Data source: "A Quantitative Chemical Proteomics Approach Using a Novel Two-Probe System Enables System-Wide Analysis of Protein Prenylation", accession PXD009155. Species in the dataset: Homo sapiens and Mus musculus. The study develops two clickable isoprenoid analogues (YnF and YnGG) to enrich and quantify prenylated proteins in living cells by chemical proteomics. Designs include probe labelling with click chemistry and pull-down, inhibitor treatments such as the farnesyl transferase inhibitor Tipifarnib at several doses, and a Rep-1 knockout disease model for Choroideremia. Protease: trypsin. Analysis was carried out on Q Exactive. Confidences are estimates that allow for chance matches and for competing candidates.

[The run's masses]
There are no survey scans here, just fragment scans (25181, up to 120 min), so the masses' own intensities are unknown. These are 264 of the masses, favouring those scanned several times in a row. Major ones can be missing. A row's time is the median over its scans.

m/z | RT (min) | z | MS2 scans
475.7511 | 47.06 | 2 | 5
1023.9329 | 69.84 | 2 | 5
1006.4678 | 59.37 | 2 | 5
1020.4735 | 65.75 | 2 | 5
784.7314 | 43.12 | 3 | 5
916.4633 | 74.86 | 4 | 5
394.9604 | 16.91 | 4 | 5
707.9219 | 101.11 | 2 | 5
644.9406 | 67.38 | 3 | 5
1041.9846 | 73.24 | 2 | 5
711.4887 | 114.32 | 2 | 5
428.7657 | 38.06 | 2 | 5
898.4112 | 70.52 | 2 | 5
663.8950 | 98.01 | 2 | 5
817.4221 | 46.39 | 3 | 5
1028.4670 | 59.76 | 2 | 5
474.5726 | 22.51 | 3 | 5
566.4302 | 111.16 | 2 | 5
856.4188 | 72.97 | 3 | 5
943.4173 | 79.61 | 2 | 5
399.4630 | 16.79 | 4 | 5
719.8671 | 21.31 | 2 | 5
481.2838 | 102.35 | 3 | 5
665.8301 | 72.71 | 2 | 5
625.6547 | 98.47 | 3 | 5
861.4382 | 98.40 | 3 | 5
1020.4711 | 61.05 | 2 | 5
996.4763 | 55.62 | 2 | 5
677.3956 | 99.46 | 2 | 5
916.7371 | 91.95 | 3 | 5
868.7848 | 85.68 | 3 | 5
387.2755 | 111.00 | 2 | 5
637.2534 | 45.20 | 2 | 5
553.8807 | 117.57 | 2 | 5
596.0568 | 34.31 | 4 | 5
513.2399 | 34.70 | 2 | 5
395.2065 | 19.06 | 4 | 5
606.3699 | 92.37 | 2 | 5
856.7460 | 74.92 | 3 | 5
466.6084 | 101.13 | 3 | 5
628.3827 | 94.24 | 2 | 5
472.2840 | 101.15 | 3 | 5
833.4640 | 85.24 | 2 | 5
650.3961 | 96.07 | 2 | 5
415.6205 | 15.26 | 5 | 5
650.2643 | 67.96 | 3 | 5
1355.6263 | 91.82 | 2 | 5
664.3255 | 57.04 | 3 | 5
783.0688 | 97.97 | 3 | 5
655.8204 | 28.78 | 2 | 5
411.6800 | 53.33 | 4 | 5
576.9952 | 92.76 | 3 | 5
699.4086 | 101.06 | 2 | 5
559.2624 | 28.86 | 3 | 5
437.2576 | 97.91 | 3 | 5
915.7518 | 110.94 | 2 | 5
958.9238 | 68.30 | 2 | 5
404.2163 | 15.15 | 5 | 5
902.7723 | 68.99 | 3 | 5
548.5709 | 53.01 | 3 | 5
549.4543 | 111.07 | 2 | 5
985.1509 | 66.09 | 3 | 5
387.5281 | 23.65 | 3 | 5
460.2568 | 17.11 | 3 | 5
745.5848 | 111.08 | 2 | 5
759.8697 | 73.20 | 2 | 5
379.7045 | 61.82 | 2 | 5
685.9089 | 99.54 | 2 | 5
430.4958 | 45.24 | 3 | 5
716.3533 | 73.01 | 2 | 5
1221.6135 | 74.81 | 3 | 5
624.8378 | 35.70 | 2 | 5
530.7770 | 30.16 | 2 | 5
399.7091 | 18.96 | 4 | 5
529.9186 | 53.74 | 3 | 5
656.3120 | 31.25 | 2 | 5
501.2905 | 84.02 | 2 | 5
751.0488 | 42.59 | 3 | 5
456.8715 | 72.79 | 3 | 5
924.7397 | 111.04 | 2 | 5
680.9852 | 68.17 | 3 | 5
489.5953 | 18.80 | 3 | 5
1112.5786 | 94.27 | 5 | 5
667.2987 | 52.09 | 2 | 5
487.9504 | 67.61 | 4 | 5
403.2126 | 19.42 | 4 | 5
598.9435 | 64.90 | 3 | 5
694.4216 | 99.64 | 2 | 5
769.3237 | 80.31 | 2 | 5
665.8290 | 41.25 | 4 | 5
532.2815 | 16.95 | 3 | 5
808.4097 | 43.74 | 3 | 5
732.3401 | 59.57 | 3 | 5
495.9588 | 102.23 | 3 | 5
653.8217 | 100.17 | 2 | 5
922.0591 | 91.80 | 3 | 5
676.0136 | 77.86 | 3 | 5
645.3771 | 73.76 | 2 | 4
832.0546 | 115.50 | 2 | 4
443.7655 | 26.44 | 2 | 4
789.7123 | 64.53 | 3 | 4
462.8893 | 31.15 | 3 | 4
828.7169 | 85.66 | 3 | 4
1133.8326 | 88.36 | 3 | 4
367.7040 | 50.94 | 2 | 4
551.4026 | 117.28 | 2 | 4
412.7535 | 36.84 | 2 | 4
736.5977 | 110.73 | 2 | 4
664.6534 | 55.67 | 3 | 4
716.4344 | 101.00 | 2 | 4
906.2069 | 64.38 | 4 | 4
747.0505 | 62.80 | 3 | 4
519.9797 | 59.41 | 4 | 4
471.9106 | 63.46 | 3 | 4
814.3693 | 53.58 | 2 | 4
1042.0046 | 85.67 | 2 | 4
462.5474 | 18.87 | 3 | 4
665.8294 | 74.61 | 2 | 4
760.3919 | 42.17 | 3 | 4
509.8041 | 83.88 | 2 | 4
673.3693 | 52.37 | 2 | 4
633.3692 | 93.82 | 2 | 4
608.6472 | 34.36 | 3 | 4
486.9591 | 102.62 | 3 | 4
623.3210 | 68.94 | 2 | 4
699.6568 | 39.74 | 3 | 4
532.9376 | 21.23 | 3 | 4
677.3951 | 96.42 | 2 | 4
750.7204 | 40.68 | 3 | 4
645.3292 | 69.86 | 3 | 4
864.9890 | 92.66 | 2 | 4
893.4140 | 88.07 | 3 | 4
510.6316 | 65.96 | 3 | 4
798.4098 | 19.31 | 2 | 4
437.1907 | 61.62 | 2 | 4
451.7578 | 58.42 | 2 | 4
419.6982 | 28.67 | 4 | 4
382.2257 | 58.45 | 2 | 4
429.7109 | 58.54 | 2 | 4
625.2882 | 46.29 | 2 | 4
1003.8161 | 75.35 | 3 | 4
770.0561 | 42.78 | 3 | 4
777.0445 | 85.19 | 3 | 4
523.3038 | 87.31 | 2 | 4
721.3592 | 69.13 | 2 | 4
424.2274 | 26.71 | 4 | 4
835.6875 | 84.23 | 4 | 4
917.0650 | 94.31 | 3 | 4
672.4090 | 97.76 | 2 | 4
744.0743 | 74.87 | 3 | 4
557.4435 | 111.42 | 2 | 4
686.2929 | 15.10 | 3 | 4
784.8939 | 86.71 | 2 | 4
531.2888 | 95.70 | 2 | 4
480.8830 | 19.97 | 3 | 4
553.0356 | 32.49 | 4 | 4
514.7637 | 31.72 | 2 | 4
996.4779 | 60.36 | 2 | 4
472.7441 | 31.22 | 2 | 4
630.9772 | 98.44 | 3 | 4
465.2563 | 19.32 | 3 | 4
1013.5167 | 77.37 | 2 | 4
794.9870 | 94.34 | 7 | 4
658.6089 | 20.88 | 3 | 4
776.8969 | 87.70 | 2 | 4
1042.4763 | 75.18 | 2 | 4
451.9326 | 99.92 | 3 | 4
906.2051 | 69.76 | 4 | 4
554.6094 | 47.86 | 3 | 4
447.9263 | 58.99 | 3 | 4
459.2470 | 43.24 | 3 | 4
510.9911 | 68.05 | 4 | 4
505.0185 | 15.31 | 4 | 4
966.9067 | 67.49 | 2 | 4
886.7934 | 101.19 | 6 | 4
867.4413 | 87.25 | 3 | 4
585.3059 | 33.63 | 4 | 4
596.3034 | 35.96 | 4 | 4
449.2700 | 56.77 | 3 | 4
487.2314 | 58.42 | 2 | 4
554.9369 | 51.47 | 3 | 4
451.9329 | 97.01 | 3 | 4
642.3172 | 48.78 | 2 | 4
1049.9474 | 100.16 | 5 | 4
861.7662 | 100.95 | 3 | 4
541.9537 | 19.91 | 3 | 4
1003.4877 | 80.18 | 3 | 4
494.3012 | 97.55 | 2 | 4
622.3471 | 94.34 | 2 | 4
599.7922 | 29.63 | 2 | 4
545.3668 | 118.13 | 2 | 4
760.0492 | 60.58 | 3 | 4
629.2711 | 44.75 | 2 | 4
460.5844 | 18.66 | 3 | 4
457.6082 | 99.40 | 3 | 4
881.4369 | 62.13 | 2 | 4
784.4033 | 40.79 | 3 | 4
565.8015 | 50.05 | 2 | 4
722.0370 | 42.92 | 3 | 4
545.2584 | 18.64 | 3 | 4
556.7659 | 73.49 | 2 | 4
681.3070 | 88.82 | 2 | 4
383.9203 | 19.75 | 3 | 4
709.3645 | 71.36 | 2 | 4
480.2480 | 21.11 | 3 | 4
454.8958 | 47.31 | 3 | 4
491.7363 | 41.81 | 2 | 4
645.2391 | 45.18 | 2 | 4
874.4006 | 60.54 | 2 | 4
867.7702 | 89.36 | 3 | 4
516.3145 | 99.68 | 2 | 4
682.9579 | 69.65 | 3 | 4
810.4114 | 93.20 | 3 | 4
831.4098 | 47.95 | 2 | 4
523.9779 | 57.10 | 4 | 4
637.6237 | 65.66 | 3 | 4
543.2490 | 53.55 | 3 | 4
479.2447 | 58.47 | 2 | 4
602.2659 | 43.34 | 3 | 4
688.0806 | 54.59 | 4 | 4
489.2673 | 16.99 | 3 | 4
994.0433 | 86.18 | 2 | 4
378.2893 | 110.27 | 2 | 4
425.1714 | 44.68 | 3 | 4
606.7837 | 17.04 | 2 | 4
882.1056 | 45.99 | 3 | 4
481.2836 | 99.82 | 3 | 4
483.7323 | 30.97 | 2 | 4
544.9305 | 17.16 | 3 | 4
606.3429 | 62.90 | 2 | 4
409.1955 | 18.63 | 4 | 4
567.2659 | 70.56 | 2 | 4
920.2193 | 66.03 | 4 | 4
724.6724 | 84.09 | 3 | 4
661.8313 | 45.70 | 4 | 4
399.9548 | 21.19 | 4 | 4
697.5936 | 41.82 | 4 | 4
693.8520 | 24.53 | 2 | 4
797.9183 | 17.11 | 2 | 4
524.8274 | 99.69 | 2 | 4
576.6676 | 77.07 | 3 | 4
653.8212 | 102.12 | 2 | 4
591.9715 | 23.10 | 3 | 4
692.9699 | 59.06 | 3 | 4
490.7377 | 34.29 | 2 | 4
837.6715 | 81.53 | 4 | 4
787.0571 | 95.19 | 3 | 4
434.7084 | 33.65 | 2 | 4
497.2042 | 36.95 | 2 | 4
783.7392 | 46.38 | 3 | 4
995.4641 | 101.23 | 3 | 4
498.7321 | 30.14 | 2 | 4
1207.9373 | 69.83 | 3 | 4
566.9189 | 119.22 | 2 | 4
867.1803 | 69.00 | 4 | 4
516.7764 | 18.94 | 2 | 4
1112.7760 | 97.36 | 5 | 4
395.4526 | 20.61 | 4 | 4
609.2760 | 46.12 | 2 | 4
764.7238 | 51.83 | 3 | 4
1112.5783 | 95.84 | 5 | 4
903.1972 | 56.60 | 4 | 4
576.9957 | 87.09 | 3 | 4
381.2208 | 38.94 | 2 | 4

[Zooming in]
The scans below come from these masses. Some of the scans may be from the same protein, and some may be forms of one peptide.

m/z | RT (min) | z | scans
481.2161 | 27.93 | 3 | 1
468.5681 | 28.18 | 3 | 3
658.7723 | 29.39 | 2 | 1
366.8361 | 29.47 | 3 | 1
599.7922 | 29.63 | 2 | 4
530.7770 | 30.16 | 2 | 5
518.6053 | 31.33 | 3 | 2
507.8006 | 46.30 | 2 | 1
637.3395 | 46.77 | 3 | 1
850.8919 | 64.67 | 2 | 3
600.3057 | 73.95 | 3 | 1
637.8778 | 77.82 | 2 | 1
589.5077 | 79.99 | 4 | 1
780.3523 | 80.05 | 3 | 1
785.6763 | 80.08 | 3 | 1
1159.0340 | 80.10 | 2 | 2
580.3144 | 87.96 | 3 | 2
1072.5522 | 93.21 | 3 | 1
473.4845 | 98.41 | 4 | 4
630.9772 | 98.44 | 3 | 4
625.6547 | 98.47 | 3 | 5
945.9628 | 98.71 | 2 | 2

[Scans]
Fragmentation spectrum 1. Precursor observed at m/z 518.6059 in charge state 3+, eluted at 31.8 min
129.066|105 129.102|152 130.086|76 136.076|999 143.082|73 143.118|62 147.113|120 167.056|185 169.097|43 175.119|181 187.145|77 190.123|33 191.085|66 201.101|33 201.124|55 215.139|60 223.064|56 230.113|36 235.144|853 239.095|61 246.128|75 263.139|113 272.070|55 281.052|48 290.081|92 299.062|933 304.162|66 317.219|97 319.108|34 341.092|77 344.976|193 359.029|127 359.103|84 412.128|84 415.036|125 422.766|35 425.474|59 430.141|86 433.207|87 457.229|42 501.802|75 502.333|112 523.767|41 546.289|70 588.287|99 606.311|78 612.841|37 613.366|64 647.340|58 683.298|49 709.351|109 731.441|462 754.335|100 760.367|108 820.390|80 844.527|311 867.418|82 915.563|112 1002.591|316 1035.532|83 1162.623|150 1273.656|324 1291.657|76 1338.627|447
Peaks accounted for: 147.113 y1+ +K, 317.219 y3+ +GL, 502.333 y4+ +K(cam), 731.441 y6+ +TQ, 844.527 y7+ +L, 422.766 y7++, 915.563 y8+ +A, 1002.591 y9+ +S, 501.802 y9++, 1162.623 y10+ +C(cam), 1291.657 y11+ +E, 263.139 b2+ +YV, 129.102 y1-H2O+, 130.086 y1-NH3+, 613.366 y5-NH3+, 1273.656 y11-H2O+, 235.144 a2+, 187.145 internal LT-CO, 215.139 internal LT, 230.113 internal TQ, 272.070 internal EC(cam)-H2O, 290.081 internal EC(cam), 319.108 internal C(cam)SA, 136.076 immonium Y
Proposed peptides: {"YVEC(cam)SALTQK(cam)GLK": 0.75, "other": 0.25}

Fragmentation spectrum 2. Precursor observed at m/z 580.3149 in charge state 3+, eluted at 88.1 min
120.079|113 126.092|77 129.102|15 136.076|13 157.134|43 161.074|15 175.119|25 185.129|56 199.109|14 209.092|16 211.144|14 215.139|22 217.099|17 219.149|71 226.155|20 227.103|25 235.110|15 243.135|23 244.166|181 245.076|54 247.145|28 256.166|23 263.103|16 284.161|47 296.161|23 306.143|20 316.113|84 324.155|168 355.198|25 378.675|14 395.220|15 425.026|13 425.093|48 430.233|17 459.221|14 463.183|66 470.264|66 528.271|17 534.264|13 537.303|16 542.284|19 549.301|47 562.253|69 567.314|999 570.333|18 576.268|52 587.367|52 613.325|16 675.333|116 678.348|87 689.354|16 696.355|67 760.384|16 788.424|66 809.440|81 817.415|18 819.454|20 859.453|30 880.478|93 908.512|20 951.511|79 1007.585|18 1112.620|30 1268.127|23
Peaks accounted for: 244.166 y2+ +PK, 470.264 y4+ +PE, 567.314 y5+ +P, 284.161 y5++, 696.355 y6+ +E, 809.440 y7+ +L, 880.478 y8+ +A, 951.511 y9+ +A, 247.145 b2+ +VF, 562.253 b5+ +DEA, 675.333 b6+ +I, 788.424 b7+ +L, 859.453 b8+ +A, 129.102 y1-H2O+, 226.155 y2-H2O+, 355.198 y3-H2O+, 549.301 y5-H2O+, 678.348 y6-H2O+, 219.149 a2+, 157.134 internal AI-CO, 185.129 internal AI, 199.109 internal EP-CO, 209.092 internal EP-H2O, 215.139 internal LE-CO, 227.103 internal EP, 235.110 internal FD-CO, 243.135 internal LE, 245.076 internal DE, 256.166 internal LAA, 263.103 internal FD, 306.143 internal EPP-H2O, 316.113 internal DEA, 324.155 internal EPP, 463.183 internal FDEA, 120.079 immonium F
Proposed peptides: {"VFDEAILAALEPPEPK": 0.99}

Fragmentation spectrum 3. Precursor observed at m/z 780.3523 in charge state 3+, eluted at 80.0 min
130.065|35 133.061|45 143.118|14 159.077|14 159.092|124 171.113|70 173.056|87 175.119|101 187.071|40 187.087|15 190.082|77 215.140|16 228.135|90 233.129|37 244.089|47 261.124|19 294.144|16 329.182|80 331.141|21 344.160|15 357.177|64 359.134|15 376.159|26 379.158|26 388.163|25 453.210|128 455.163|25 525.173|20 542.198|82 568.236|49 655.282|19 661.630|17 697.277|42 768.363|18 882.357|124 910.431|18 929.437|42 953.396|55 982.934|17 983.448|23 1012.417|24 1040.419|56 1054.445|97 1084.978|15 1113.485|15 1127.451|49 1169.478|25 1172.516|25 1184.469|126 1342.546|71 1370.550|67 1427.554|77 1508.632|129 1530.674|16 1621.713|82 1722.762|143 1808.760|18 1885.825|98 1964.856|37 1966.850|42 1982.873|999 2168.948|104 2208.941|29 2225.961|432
Peaks accounted for: nothing assigned
Proposed peptides: no peptide assigned

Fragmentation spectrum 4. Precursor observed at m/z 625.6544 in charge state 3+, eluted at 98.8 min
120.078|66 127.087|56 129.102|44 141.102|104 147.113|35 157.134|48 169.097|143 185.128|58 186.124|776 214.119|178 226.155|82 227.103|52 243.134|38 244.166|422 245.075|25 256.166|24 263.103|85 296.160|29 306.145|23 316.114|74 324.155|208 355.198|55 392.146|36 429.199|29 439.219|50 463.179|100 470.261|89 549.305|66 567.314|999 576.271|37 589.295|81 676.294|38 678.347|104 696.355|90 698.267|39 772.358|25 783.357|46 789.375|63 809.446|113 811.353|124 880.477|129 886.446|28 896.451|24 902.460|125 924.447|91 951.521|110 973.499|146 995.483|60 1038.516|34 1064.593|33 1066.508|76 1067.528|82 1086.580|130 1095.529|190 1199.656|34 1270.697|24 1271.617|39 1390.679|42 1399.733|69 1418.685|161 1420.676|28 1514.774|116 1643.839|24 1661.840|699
Peaks accounted for: nothing assigned
Proposed peptides: unidentified

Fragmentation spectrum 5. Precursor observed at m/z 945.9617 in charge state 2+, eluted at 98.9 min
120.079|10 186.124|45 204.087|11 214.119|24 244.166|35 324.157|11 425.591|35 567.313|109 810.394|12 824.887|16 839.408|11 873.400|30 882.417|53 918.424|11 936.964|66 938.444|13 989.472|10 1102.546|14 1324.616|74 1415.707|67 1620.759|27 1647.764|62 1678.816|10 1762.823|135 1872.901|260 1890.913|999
Peaks accounted for: 244.166 y2+ +PK, 567.313 y5+ +PPE, 918.424 y8+ +ALE(ca), 989.472 y9+ +A, 1102.546 y10+ +L, 1415.707 y13+ +EAI, 839.408 y15++ +FD, 214.119 b2+ +NV, 1324.616 b12+, 1647.764 b15+ +PPE, 186.124 a2+, 936.964 prec-H2O++, 1890.913 prec+, 324.157 internal PPE, 120.079 immonium F
Proposed peptides: {"NVFDEAILAALEPPEPK + a calcium ion in place of two protons (+37.947 Da) (site open)": 0.40, "other": 0.60}

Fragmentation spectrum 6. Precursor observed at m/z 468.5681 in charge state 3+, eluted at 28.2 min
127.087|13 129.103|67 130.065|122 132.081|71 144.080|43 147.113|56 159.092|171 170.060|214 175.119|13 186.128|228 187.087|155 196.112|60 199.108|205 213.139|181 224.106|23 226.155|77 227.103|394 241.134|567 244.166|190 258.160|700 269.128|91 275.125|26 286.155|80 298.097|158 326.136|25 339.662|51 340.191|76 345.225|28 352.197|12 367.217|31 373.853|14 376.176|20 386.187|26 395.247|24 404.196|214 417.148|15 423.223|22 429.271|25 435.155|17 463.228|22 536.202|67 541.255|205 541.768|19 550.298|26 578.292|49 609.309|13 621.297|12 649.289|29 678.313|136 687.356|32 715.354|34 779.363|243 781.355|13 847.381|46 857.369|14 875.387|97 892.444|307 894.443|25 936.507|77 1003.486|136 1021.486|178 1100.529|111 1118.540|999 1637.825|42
Peaks accounted for: 147.113 y1+ +K, 244.166 y2+ +P, 404.196 y3+ +C(cam), 541.255 y4+ +H, 678.313 y5+ +H, 339.662 y5++, 779.363 y6+ +T, 892.444 y7+ +I, 1021.486 y8+ +E, 1118.540 y9+ +P, 609.309 y10++ +V, 286.155 b2+ +WV, 129.103 y1-H2O+, 226.155 y2-H2O+, 386.187 y3-H2O+, 1003.486 y8-H2O+, 1100.529 y9-H2O+, 423.223 b7-H2O++, 258.160 a2+, 199.108 internal PE-CO, 227.103 internal PE, 275.125 internal HH, 298.097 internal HC(cam), 352.197 internal ITH, 376.176 internal THH, 435.155 internal HHC(cam), 536.202 internal THHC(cam), 578.292 internal PEITH, 715.354 internal PEITHH, 159.092 immonium W
Proposed peptides: {"WVPEITHHC(cam)PK": 0.99}

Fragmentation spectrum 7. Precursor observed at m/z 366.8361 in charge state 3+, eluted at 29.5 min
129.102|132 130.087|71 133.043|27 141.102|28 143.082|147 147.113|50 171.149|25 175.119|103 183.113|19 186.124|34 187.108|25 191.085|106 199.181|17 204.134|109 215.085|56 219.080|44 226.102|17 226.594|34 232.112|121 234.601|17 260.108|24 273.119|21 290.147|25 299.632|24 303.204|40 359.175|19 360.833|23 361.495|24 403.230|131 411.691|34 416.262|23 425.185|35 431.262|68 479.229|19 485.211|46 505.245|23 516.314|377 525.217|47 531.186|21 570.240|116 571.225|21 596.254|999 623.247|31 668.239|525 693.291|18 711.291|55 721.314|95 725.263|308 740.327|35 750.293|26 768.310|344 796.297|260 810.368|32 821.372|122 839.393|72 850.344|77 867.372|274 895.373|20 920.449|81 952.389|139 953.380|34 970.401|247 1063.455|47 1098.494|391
Peaks accounted for: 147.113 y1+ +K, 204.134 y2+ +G, 303.204 y3+ +V, 431.262 y5+ +GA, 740.327 y8+ +VGD(ca), 839.393 y9+ +V, 260.108 b2+ +C(cam)V, 359.175 b3+ +V, 668.239 b6+ +VGD(ca), 725.263 b7+ +G, 796.297 b8+ +A, 895.373 b9+ +V, 952.389 b10+ +G, 129.102 y1-H2O+, 130.087 y1-NH3+, 186.124 y2-H2O+, 187.108 y2-NH3+, 623.247 y7-H2O+, 411.691 y9-NH3++, 920.449 y10-H2O+, 133.043 a1+, 232.112 a2+, 867.372 a9+, 360.833 prec-H2O+++, 1098.494 prec+
Proposed peptides: {"C(cam)VVVGDGAVGK with a calcium ion in place of two protons (+37.947 Da); the site is not settled": 0.90}

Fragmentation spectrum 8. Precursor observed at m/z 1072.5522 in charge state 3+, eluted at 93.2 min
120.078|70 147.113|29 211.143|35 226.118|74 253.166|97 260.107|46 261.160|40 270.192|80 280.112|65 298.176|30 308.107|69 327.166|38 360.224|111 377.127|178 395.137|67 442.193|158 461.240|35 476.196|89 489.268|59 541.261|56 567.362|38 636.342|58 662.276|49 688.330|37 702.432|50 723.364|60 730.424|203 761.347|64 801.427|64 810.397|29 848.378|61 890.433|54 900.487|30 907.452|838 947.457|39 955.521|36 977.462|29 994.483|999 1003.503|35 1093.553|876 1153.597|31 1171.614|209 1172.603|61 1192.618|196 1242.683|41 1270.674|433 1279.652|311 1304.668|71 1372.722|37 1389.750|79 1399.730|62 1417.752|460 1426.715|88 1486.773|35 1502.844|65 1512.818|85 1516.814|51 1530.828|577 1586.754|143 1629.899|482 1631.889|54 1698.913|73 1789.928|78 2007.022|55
Peaks accounted for: 147.113 y1+ +K, 360.224 y3+ +NV, 489.268 y4+ +E, 636.342 y5+ +F, 723.364 y6+ +S, 810.397 y7+ +S, 907.452 y8+ +P, 994.483 y9+ +S, 1093.553 y10+ +V, 1192.618 y11+ +V, 1279.652 y12+ +S, 1426.715 y13+ +F, 1586.754 y14+ +C(cam), 270.192 b2+ +LR, 567.362 b5+ +PLS, 730.424 b6+ +Y, 1171.614 b10+, 1270.674 b11+ +V, 1417.752 b12+ +F, 1530.828 b13+ +L, 1629.899 b14+ +V, 1789.928 b15+ +C(cam), 890.433 y8-NH3+, 977.462 y9-NH3+, 253.166 b2-NH3+, 1153.597 b10-H2O+, 1399.730 b12-H2O+, 1512.818 b13-H2O+, 2007.022 b17-NH3+, 1003.503 b17-H2O++, 702.432 a6+, 1242.683 a11+, 1389.750 a12+, 1502.844 a13+, 211.143 internal PL, 226.118 internal PQ, 260.107 internal VC(cam), 261.160 internal FL, 280.112 internal C(cam)F-CO, 298.176 internal PLS, 308.107 internal C(cam)F, 327.166 internal PQT, 377.127 internal C(cam)FS-H2O, 395.137 internal C(cam)FS, 442.193 internal PQTD, 461.240 internal PLSY, 541.261 internal PQTDV, 662.276 internal PSSFEN, 688.330 internal PQTDVF
Proposed peptides: {"LRPLSYPQTDVFLVC(cam)FSVVSPSSFENVK": 0.99}

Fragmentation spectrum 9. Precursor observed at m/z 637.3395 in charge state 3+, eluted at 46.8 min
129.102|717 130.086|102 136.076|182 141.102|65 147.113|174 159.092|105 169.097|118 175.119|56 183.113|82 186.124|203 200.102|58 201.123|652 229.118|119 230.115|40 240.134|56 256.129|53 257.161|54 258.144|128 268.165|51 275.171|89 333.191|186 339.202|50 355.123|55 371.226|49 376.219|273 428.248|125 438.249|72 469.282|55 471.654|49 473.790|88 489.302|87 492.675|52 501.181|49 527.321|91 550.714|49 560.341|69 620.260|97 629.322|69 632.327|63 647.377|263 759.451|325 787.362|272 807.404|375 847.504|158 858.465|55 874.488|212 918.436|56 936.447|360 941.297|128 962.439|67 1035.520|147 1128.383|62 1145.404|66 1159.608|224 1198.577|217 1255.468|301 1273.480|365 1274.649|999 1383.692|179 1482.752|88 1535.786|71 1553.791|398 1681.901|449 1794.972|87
Peaks accounted for: 147.113 y1+ +K, 275.171 y2+ +Q, 376.219 y3+ +T, 489.302 y4+ +L, 560.341 y5+ +A, 647.377 y6+ +S, 807.404 y7+ +C(cam), 936.447 y8+ +E, 1035.520 y9+ +V, 1198.577 y10+ +Y, 1383.692 y11+ +K(cam), 1482.752 y12+ +V, 1553.791 y13+ +A, 1681.901 y14+ +K, 1794.972 y15+ +L, 229.118 b2+ +DL, 428.248 b4+ +KA, 527.321 b5+ +V, 438.249 b7++ +K(cam)Y, 632.327 b10++ +VEC(cam), 129.102 y1-H2O+, 130.086 y1-NH3+, 257.161 y2-H2O+, 258.144 y2-NH3+, 918.436 y8-H2O+, 1535.786 y13-H2O+, 339.202 b3-H2O+, 858.465 b7-NH3+, 201.123 a2+, 230.115 internal TQ, 136.076 immonium Y
Proposed peptides: {"DLKAVK(cam)YVEC(cam)SALTQK": 0.90}

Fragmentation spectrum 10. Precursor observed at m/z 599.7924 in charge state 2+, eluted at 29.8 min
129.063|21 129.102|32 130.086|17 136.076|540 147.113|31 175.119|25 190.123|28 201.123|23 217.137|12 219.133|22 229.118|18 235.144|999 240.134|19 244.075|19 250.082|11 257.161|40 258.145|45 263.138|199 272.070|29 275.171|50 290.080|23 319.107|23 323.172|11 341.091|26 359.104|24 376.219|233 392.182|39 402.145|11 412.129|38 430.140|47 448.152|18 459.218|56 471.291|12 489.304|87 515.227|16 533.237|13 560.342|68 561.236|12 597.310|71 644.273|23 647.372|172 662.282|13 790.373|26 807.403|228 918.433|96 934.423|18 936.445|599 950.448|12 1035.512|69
Against scan 9, this peptide measures about 711.43 Da lighter. Recurring here: that scan's y2+, y3+, y4+, y5+, y6+, y7+, y8+ and y9+.
Peaks accounted for: 147.113 y1+ +K, 275.171 y2+ +Q, 376.219 y3+ +T, 489.304 y4+ +L, 560.342 y5+ +A, 647.372 y6+ +S, 807.403 y7+ +C(cam), 936.445 y8+ +E, 1035.512 y9+ +V, 263.138 b2+ +YV, 392.182 b3+ +E, 129.102 y1-H2O+, 130.086 y1-NH3+, 257.161 y2-H2O+, 258.145 y2-NH3+, 471.291 y4-H2O+, 790.373 y7-NH3+, 918.433 y8-H2O+, 235.144 a2+, 201.123 internal VE-CO, 229.118 internal VE, 272.070 internal EC(cam)-H2O, 290.080 internal EC(cam), 319.107 internal C(cam)SA, 448.152 internal EC(cam)SA, 136.076 immonium Y
Proposed peptides: {"YVEC(cam)SALTQK": 0.99}

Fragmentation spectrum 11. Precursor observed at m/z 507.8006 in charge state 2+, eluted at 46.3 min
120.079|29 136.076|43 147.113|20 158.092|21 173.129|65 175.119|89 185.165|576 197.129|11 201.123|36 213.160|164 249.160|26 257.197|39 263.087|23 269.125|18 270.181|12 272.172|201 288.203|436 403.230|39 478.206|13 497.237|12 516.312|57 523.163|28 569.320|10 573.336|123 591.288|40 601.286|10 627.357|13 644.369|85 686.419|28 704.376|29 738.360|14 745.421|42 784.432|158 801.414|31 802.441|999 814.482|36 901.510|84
Peaks accounted for: 175.119 y1+ +R, 288.203 y2+ +L, 403.230 y3+ +D, 516.312 y4+ +I, 644.369 y5+ +Q, 745.421 y6+ +T, 802.441 y7+ +G, 901.510 y8+ +V, 213.160 b2+ +LV, 270.181 b3+ +G, 158.092 y1-NH3+, 784.432 y7-H2O+, 185.165 a2+
Proposed peptides: {"LVGTQIDLR": 0.99}

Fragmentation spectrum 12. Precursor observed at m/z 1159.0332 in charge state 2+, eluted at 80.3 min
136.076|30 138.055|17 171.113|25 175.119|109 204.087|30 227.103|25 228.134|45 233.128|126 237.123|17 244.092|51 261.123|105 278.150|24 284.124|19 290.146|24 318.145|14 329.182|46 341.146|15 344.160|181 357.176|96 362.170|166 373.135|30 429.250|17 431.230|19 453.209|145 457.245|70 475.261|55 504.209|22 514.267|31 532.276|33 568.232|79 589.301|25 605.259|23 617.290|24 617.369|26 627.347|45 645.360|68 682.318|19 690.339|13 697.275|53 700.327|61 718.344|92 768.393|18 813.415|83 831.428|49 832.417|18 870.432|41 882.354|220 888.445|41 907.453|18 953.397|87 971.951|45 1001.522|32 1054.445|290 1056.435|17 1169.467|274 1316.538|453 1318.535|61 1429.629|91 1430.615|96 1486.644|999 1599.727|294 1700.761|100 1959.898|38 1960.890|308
Peaks accounted for: 175.119 y1+ +R, 290.146 y2+ +D, 453.209 y3+ +Y, 568.232 y4+ +D, 697.275 y5+ +E, 882.354 y7+ +GQ, 953.397 y8+ +A, 1054.445 y9+ +T, 1169.467 y10+ +D, 1316.538 y11+ +F, 1429.629 y12+ +L, 1486.644 y13+ +G, 1599.727 y14+ +L, 1700.761 y15+ +T, 1960.890 y17+ +PY, 171.113 b2+ +IG, 228.134 b3+ +G, 357.176 b4+ +E, 617.290 b6+ +PY, 718.344 b7+ +T, 831.428 b8+ +L, 888.445 b9+ +G, 1001.522 b10+ +L, 971.951 y17-H2O++, 700.327 b7-H2O+, 813.415 b8-H2O+, 870.432 b9-H2O+, 329.182 a4+, 589.301 a6+, 227.103 internal EP, 233.128 internal PY-CO, 244.092 internal GGE, 261.123 internal PY, 284.124 internal GEP, 341.146 internal GGEP, 344.160 internal PYT-H2O, 362.170 internal PYT, 373.135 internal QED, 532.276 internal PYTLG, 645.360 internal PYTLGL, 136.076 immonium Y
Proposed peptides: {"IGGEPYTLGLFDTAGQEDYDR": 0.99}

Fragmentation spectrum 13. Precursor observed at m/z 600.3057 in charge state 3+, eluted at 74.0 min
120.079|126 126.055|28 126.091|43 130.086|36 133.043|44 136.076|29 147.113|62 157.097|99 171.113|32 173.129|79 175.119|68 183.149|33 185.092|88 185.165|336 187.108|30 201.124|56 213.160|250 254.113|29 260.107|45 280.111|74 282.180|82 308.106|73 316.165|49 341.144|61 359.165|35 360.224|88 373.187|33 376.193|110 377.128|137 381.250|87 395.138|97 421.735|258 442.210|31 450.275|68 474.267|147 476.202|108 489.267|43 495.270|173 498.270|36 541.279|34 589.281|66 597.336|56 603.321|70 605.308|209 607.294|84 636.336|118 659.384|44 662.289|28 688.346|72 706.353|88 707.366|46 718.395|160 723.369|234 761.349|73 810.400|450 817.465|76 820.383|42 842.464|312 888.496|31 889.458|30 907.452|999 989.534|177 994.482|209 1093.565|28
Relative to scan 8, the neutral mass is about 1416.74 Da lighter. Shared peaks include scan 8's y1+, y3+, y4+, y5+, y6+, y7+, y8+ and y9+. Shifted by that mass: scan 8's b14+ to 213.160 (b2+ here), b15+ to 373.187 (b3+ here).
Peaks accounted for: 147.113 y1+ +K, 360.224 y3+ +NV, 489.267 y4+ +E, 636.336 y5+ +F, 723.369 y6+ +S, 810.400 y7+ +S, 907.452 y8+ +P, 994.482 y9+ +S, 213.160 b2+ +LV, 373.187 b3+ +C(cam), 607.294 b5+ +FS, 706.353 b6+ +V, 130.086 y1-NH3+, 589.281 b5-H2O+, 688.346 b6-H2O+, 185.165 a2+, 157.097 internal SP-CO, 185.092 internal SP, 187.108 internal SV, 260.107 internal VC(cam), 280.111 internal C(cam)F-CO, 308.106 internal C(cam)F, 377.128 internal C(cam)FS-H2O, 395.138 internal C(cam)FS, 120.079 immonium F, 133.043 immonium C(cam)
Proposed peptides: {"LVC(cam)FSVVSPSSFENVK": 0.99}

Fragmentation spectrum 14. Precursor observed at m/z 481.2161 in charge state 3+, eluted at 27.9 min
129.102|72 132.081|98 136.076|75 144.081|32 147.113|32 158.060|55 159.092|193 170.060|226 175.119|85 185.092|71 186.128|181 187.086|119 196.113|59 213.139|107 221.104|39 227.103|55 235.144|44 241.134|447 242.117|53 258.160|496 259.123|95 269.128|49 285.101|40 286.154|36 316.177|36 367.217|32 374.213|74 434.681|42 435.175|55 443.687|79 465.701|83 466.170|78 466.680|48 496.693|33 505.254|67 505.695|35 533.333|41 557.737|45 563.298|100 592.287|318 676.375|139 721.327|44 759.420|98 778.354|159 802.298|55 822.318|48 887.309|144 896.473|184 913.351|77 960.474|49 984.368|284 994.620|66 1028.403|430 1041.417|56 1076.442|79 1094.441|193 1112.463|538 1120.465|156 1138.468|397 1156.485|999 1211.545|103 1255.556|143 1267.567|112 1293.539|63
Peaks accounted for: nothing assigned
Proposed peptides: unidentified

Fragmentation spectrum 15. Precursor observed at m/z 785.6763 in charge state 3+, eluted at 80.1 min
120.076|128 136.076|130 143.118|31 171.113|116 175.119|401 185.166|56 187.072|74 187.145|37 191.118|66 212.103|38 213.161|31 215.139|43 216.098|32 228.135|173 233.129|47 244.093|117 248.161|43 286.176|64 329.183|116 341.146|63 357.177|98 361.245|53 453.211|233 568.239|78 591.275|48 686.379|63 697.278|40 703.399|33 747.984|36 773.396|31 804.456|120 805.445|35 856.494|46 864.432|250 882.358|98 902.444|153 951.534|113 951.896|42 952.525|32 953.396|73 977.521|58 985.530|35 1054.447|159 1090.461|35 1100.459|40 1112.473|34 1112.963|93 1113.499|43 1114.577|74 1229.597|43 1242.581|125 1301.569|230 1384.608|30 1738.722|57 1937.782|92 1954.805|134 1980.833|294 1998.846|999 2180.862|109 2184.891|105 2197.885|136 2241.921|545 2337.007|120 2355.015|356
Relative to scan 12, the neutral mass is about 37.96 Da heavier. Shared peaks include scan 12's b4+, y1+, y3+, y4+, y5+, y7+, y8+ and y9+. Shifted by that mass: scan 12's y15+ to 1738.722, y17+ to 1998.846.
Peaks accounted for: 175.119 y1+ +R, 453.211 y3+ +YD, 568.239 y4+ +D, 697.278 y5+ +E, 882.358 y7+ +GQ, 953.396 y8+ +A, 1054.447 y9+ +T, 1738.722 y15+, 1998.846 y17+ +PY, 2184.891 y19+ +GE, 2241.921 y20+ +G, 747.984 y20+++, 171.113 b2+ +IG, 228.135 b3+ +G, 357.177 b4+ +E, 1301.569 b12+, 1980.833 y17-H2O+, 1112.473 y20-H2O++, 1112.963 y20-NH3++, 1384.608 b13-H2O+, 143.118 a2+, 329.183 a4+, 2355.015 prec+, 187.072 internal GE, 187.145 internal TL-CO, 215.139 internal TL, 244.093 internal GGE, 341.146 internal GGEP, 136.076 immonium Y
Proposed peptides: {"IGGEPYTLGLFDTAGQEDYDR with a calcium ion in place of two protons (+37.947 Da) (unlocalised)": 0.90}

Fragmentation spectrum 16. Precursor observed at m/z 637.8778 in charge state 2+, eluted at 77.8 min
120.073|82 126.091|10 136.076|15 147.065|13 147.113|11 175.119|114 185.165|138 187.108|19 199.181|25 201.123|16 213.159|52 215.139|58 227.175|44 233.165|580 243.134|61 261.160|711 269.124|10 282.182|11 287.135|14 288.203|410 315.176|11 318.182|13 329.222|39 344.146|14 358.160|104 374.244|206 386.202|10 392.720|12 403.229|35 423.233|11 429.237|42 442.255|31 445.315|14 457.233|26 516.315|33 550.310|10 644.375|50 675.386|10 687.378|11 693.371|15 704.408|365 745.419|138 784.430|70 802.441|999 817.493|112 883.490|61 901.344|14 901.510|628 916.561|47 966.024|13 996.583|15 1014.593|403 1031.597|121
Compared with scan 11, the neutral mass is about 260.15 Da heavier. Recurring here: that scan's y1+, y2+, y3+, y4+, y5+, y6+, y7+ and y8+.
Peaks accounted for: 175.119 y1+ +R, 288.203 y2+ +L, 403.229 y3+ +D, 516.315 y4+ +I, 644.375 y5+ +Q, 745.419 y6+ +T, 802.441 y7+ +G, 901.510 y8+ +V, 1014.593 y9+ +L, 261.160 b2+ +FL, 374.244 b3+ +L, 386.202 y3-NH3+, 784.430 y7-H2O+, 392.720 y7-H2O++, 442.255 y8-H2O++, 996.583 y9-H2O+, 233.165 a2+, 185.165 internal LV-CO, 199.181 internal LL-CO, 213.159 internal LV, 227.175 internal LL, 269.124 internal GTQ-H2O, 287.135 internal GTQ
Proposed peptides: {"FLLVGTQIDLR": 0.99}

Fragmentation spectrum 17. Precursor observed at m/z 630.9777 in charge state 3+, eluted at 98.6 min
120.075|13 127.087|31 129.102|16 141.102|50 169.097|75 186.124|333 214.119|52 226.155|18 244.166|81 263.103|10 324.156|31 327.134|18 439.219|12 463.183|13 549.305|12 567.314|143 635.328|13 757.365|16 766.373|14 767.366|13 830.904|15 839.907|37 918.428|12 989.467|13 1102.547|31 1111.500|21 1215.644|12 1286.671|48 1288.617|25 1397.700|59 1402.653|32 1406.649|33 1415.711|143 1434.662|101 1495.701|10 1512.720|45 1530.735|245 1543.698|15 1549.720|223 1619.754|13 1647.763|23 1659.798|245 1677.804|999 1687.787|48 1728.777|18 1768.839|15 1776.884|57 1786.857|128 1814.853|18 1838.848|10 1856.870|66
Peaks accounted for: nothing assigned
Proposed peptides: unknown

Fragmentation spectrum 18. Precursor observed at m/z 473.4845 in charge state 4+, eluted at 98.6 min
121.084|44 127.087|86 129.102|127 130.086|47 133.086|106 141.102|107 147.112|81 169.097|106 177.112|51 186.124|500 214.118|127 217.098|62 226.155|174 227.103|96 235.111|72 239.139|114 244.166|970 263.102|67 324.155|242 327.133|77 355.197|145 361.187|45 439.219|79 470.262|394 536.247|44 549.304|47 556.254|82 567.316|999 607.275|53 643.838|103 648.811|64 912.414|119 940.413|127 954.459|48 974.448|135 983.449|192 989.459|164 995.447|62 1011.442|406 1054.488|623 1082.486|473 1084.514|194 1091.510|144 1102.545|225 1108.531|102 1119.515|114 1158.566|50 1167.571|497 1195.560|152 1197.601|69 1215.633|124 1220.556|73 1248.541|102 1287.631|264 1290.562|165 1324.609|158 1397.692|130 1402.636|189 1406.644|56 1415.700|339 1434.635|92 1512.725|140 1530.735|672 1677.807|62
Peaks accounted for: nothing assigned
Proposed peptides: not identified

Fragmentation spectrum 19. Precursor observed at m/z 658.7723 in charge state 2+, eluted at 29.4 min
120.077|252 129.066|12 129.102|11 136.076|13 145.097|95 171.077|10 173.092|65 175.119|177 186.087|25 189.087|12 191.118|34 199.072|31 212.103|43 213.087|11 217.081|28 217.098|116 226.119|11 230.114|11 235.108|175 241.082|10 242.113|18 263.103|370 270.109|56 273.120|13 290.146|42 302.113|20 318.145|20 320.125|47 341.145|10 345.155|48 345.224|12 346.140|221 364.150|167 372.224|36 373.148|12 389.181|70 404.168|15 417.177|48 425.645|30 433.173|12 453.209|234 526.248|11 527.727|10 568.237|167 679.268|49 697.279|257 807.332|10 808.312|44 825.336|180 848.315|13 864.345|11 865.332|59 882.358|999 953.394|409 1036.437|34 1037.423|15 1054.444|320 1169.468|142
Relative to scan 12, the neutral mass is about 1000.52 Da lighter. Recurring here: scan 12's y2+, y3+, y4+, y5+, y7+, y8+, y9+ and y10+.
Peaks accounted for: 175.119 y1+ +R, 290.146 y2+ +D, 453.209 y3+ +Y, 568.237 y4+ +D, 697.279 y5+ +E, 825.336 y6+ +Q, 882.358 y7+ +G, 953.394 y8+ +A, 1054.444 y9+ +T, 527.727 y9++, 1169.468 y10+ +D, 263.103 b2+ +FD, 364.150 b3+ +T, 864.345 b8+, 273.120 y2-NH3+, 679.268 y5-H2O+, 807.332 y6-H2O+, 808.312 y6-NH3+, 404.168 y6-H2O++, 865.332 y7-NH3+, 433.173 y7-NH3++, 1036.437 y9-H2O+, 1037.423 y9-NH3+, 346.140 b3-H2O+, 417.177 b4-H2O+, 235.108 a2+, 129.066 internal AG, 145.097 internal TA-CO, 173.092 internal TA, 186.087 internal GQ, 189.087 internal DT-CO, 199.072 internal DT-H2O, 212.103 internal TAG-H2O, 217.081 internal DT, 230.114 internal TAG, 136.076 immonium Y
Proposed peptides: {"FDTAGQEDYDR": 0.99}

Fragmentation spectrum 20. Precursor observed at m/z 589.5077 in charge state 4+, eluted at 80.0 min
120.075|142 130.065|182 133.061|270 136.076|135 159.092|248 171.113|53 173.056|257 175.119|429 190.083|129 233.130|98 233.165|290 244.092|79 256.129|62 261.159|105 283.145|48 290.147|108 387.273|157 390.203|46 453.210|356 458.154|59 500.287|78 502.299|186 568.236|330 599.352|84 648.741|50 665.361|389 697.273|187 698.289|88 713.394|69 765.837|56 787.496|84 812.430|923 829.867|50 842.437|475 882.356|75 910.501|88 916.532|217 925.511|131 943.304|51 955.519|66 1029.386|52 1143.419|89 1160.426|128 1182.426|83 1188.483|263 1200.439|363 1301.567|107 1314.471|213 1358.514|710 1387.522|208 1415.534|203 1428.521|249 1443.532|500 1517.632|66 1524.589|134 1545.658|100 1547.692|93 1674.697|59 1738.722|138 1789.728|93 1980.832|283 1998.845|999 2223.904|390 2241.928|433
The same neutral mass as scan 15, at another charge and at about the same time. Recurring here: that scan's y1+, y3+, y4+, y5+, y7+, y15+, y17+ and y20+.
Peaks accounted for: 175.119 y1+ +R, 290.147 y2+ +D, 453.210 y3+ +Y, 568.236 y4+ +D, 697.273 y5+ +E, 882.356 y7+ +GQ, 1524.589 y13+, 1738.722 y15+ +TL, 1998.845 y17+ +PY, 2241.928 y20+ +GGE, 171.113 b2+ +IG, 1301.567 b12+, 1980.832 y17-H2O+, 2223.904 y20-H2O+, 244.092 internal GGE, 136.076 immonium Y
Proposed peptides: {"IGGEPYTLGLFDTAGQEDYDR, carrying a calcium ion in place of two protons (+37.947 Da) at an undetermined site": 0.90}

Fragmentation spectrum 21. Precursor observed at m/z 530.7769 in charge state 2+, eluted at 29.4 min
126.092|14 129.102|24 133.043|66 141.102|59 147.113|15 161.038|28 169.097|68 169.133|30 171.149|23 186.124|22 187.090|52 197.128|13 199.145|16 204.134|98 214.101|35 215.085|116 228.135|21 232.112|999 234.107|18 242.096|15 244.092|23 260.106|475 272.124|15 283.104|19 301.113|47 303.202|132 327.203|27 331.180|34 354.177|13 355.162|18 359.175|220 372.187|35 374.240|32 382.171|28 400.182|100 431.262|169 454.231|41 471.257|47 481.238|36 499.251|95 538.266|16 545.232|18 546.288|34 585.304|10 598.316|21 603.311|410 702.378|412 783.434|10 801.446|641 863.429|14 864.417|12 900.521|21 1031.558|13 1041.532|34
Against scan 7, the neutral mass is about 37.95 Da lighter. Recurring here: that scan's b2+, b3+, y1+, y2+, y3+ and y5+. Moved by the same mass: that scan's y8+ to 702.378, y9+ to 801.446.
Peaks accounted for: 147.113 y1+ +K, 204.134 y2+ +G, 303.202 y3+ +V, 374.240 y4+ +A, 431.262 y5+ +G, 546.288 y6+ +D, 603.311 y7+ +G, 702.378 y8+ +V, 801.446 y9+ +V, 900.521 y10+ +V, 260.106 b2+ +C(cam)V, 359.175 b3+ +V, 129.102 y1-H2O+, 186.124 y2-H2O+, 585.304 y7-H2O+, 783.434 y9-H2O+, 242.096 b2-H2O+, 133.043 a1+, 232.112 a2+, 331.180 a3+, 171.149 internal VV-CO, 199.145 internal VV, 228.135 internal GAV, 244.092 internal DGA, 272.124 internal VGD, 301.113 internal GDGA
Proposed peptides: {"C(cam)VVVGDGAVGK": 0.99}

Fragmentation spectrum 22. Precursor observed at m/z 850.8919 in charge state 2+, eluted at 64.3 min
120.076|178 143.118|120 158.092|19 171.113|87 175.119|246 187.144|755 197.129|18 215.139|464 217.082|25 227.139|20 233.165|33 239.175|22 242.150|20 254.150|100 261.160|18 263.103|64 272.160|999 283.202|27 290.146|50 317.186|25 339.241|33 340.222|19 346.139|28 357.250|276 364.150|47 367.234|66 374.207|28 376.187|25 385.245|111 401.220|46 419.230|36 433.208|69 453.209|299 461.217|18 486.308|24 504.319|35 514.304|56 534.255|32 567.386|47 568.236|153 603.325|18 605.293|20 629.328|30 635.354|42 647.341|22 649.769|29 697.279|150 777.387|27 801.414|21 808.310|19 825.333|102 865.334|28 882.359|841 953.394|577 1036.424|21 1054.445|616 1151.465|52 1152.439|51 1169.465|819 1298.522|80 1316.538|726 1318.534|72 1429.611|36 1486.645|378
Relative to scan 19, this peptide measures about 384.24 Da heavier. The peaks in common include that scan's y3+, y4+, y5+, y6+, y7+, y8+, y9+ and y10+. Moved by the same mass: that scan's b2+ to 647.341 (b6+ here).
Peaks accounted for: 175.119 y1+ +R, 290.146 y2+ +D, 453.209 y3+ +Y, 568.236 y4+ +D, 697.279 y5+ +E, 825.333 y6+ +Q, 882.359 y7+ +G, 953.394 y8+ +A, 1054.445 y9+ +T, 1169.465 y10+ +D, 1316.538 y11+ +F, 1429.611 y12+ +L, 1486.645 y13+ +G, 215.139 b2+ +TL, 272.160 b3+ +G, 385.245 b4+ +L, 647.341 b6+ +FD, 158.092 y1-NH3+, 808.310 y6-NH3+, 865.334 y7-NH3+, 1036.424 y9-H2O+, 1151.465 y10-H2O+, 1152.439 y10-NH3+, 1298.522 y11-H2O+, 649.769 y11-H2O++, 197.129 b2-H2O+, 254.150 b3-H2O+, 367.234 b4-H2O+, 514.304 b5-H2O+, 629.328 b6-H2O+, 801.414 b8-H2O+, 187.144 a2+, 357.250 a4+, 143.118 internal LG-CO, 171.113 internal LG, 217.082 internal DT, 233.165 internal LF-CO, 261.160 internal LF, 263.103 internal FD, 346.139 internal FDT-H2O, 364.150 internal FDT, 376.187 internal LFD, 433.208 internal GLFD
Proposed peptides: {"TLGLFDTAGQEDYDR": 0.99}

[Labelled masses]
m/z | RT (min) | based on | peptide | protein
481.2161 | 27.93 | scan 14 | unassigned | -
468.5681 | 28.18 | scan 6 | WVPEITHHC(cam)PK | CDC42
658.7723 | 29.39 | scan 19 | FDTAGQEDYDR | CDC42
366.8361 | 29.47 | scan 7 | C(cam)VVVGDGAVGK and a calcium ion in place of two protons (+37.947 Da), position not fixed by the fragments | CDC42 (or a close relative)
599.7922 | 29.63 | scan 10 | YVEC(cam)SALTQK | CDC42 (or a close relative)
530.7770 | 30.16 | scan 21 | C(cam)VVVGDGAVGK | CDC42 (or a close relative)
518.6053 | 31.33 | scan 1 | YVEC(cam)SALTQK(cam)GLK (uncertain) | CDC42 (or a close relative), if the peptide is right
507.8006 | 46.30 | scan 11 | LVGTQIDLR | CDC42
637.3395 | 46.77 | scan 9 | DLKAVK(cam)YVEC(cam)SALTQK | CDC42
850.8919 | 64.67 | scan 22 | TLGLFDTAGQEDYDR | CDC42
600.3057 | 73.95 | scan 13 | LVC(cam)FSVVSPSSFENVK | CDC42
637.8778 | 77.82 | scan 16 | FLLVGTQIDLR | CDC42
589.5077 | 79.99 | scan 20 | IGGEPYTLGLFDTAGQEDYDR with a calcium ion in place of two protons (+37.947 Da) (unlocalised) | CDC42
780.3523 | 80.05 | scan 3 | unassigned | -
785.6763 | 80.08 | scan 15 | IGGEPYTLGLFDTAGQEDYDR plus a calcium ion in place of two protons (+37.947 Da), site not determined | CDC42
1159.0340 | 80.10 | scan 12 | IGGEPYTLGLFDTAGQEDYDR | CDC42
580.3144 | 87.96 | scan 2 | VFDEAILAALEPPEPK | CDC42
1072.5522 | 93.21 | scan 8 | LRPLSYPQTDVFLVC(cam)FSVVSPSSFENVK | CDC42
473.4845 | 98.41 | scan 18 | unassigned | -
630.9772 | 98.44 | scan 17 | unassigned | -
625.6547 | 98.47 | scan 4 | unassigned | -
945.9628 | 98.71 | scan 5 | NVFDEAILAALEPPEPK and a calcium ion in place of two protons (+37.947 Da), position not fixed by the fragments (only a guess) | CDC42, if the peptide is right

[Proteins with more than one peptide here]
- Scans 2, 6, 7, 8, 9, 10, 11, 12, 13, 15, 16, 19, 20, 21 and 22: 12 peptides of Cell division control protein 42 homolog (CDC42, P60953). These scans cover residues 6-16, 46-94, 97-107, 110-120, 148-163 and 168-183 of its 191 residues. 2 of the peptides could also come from a close relative. Scans 1 and 5 may belong here too.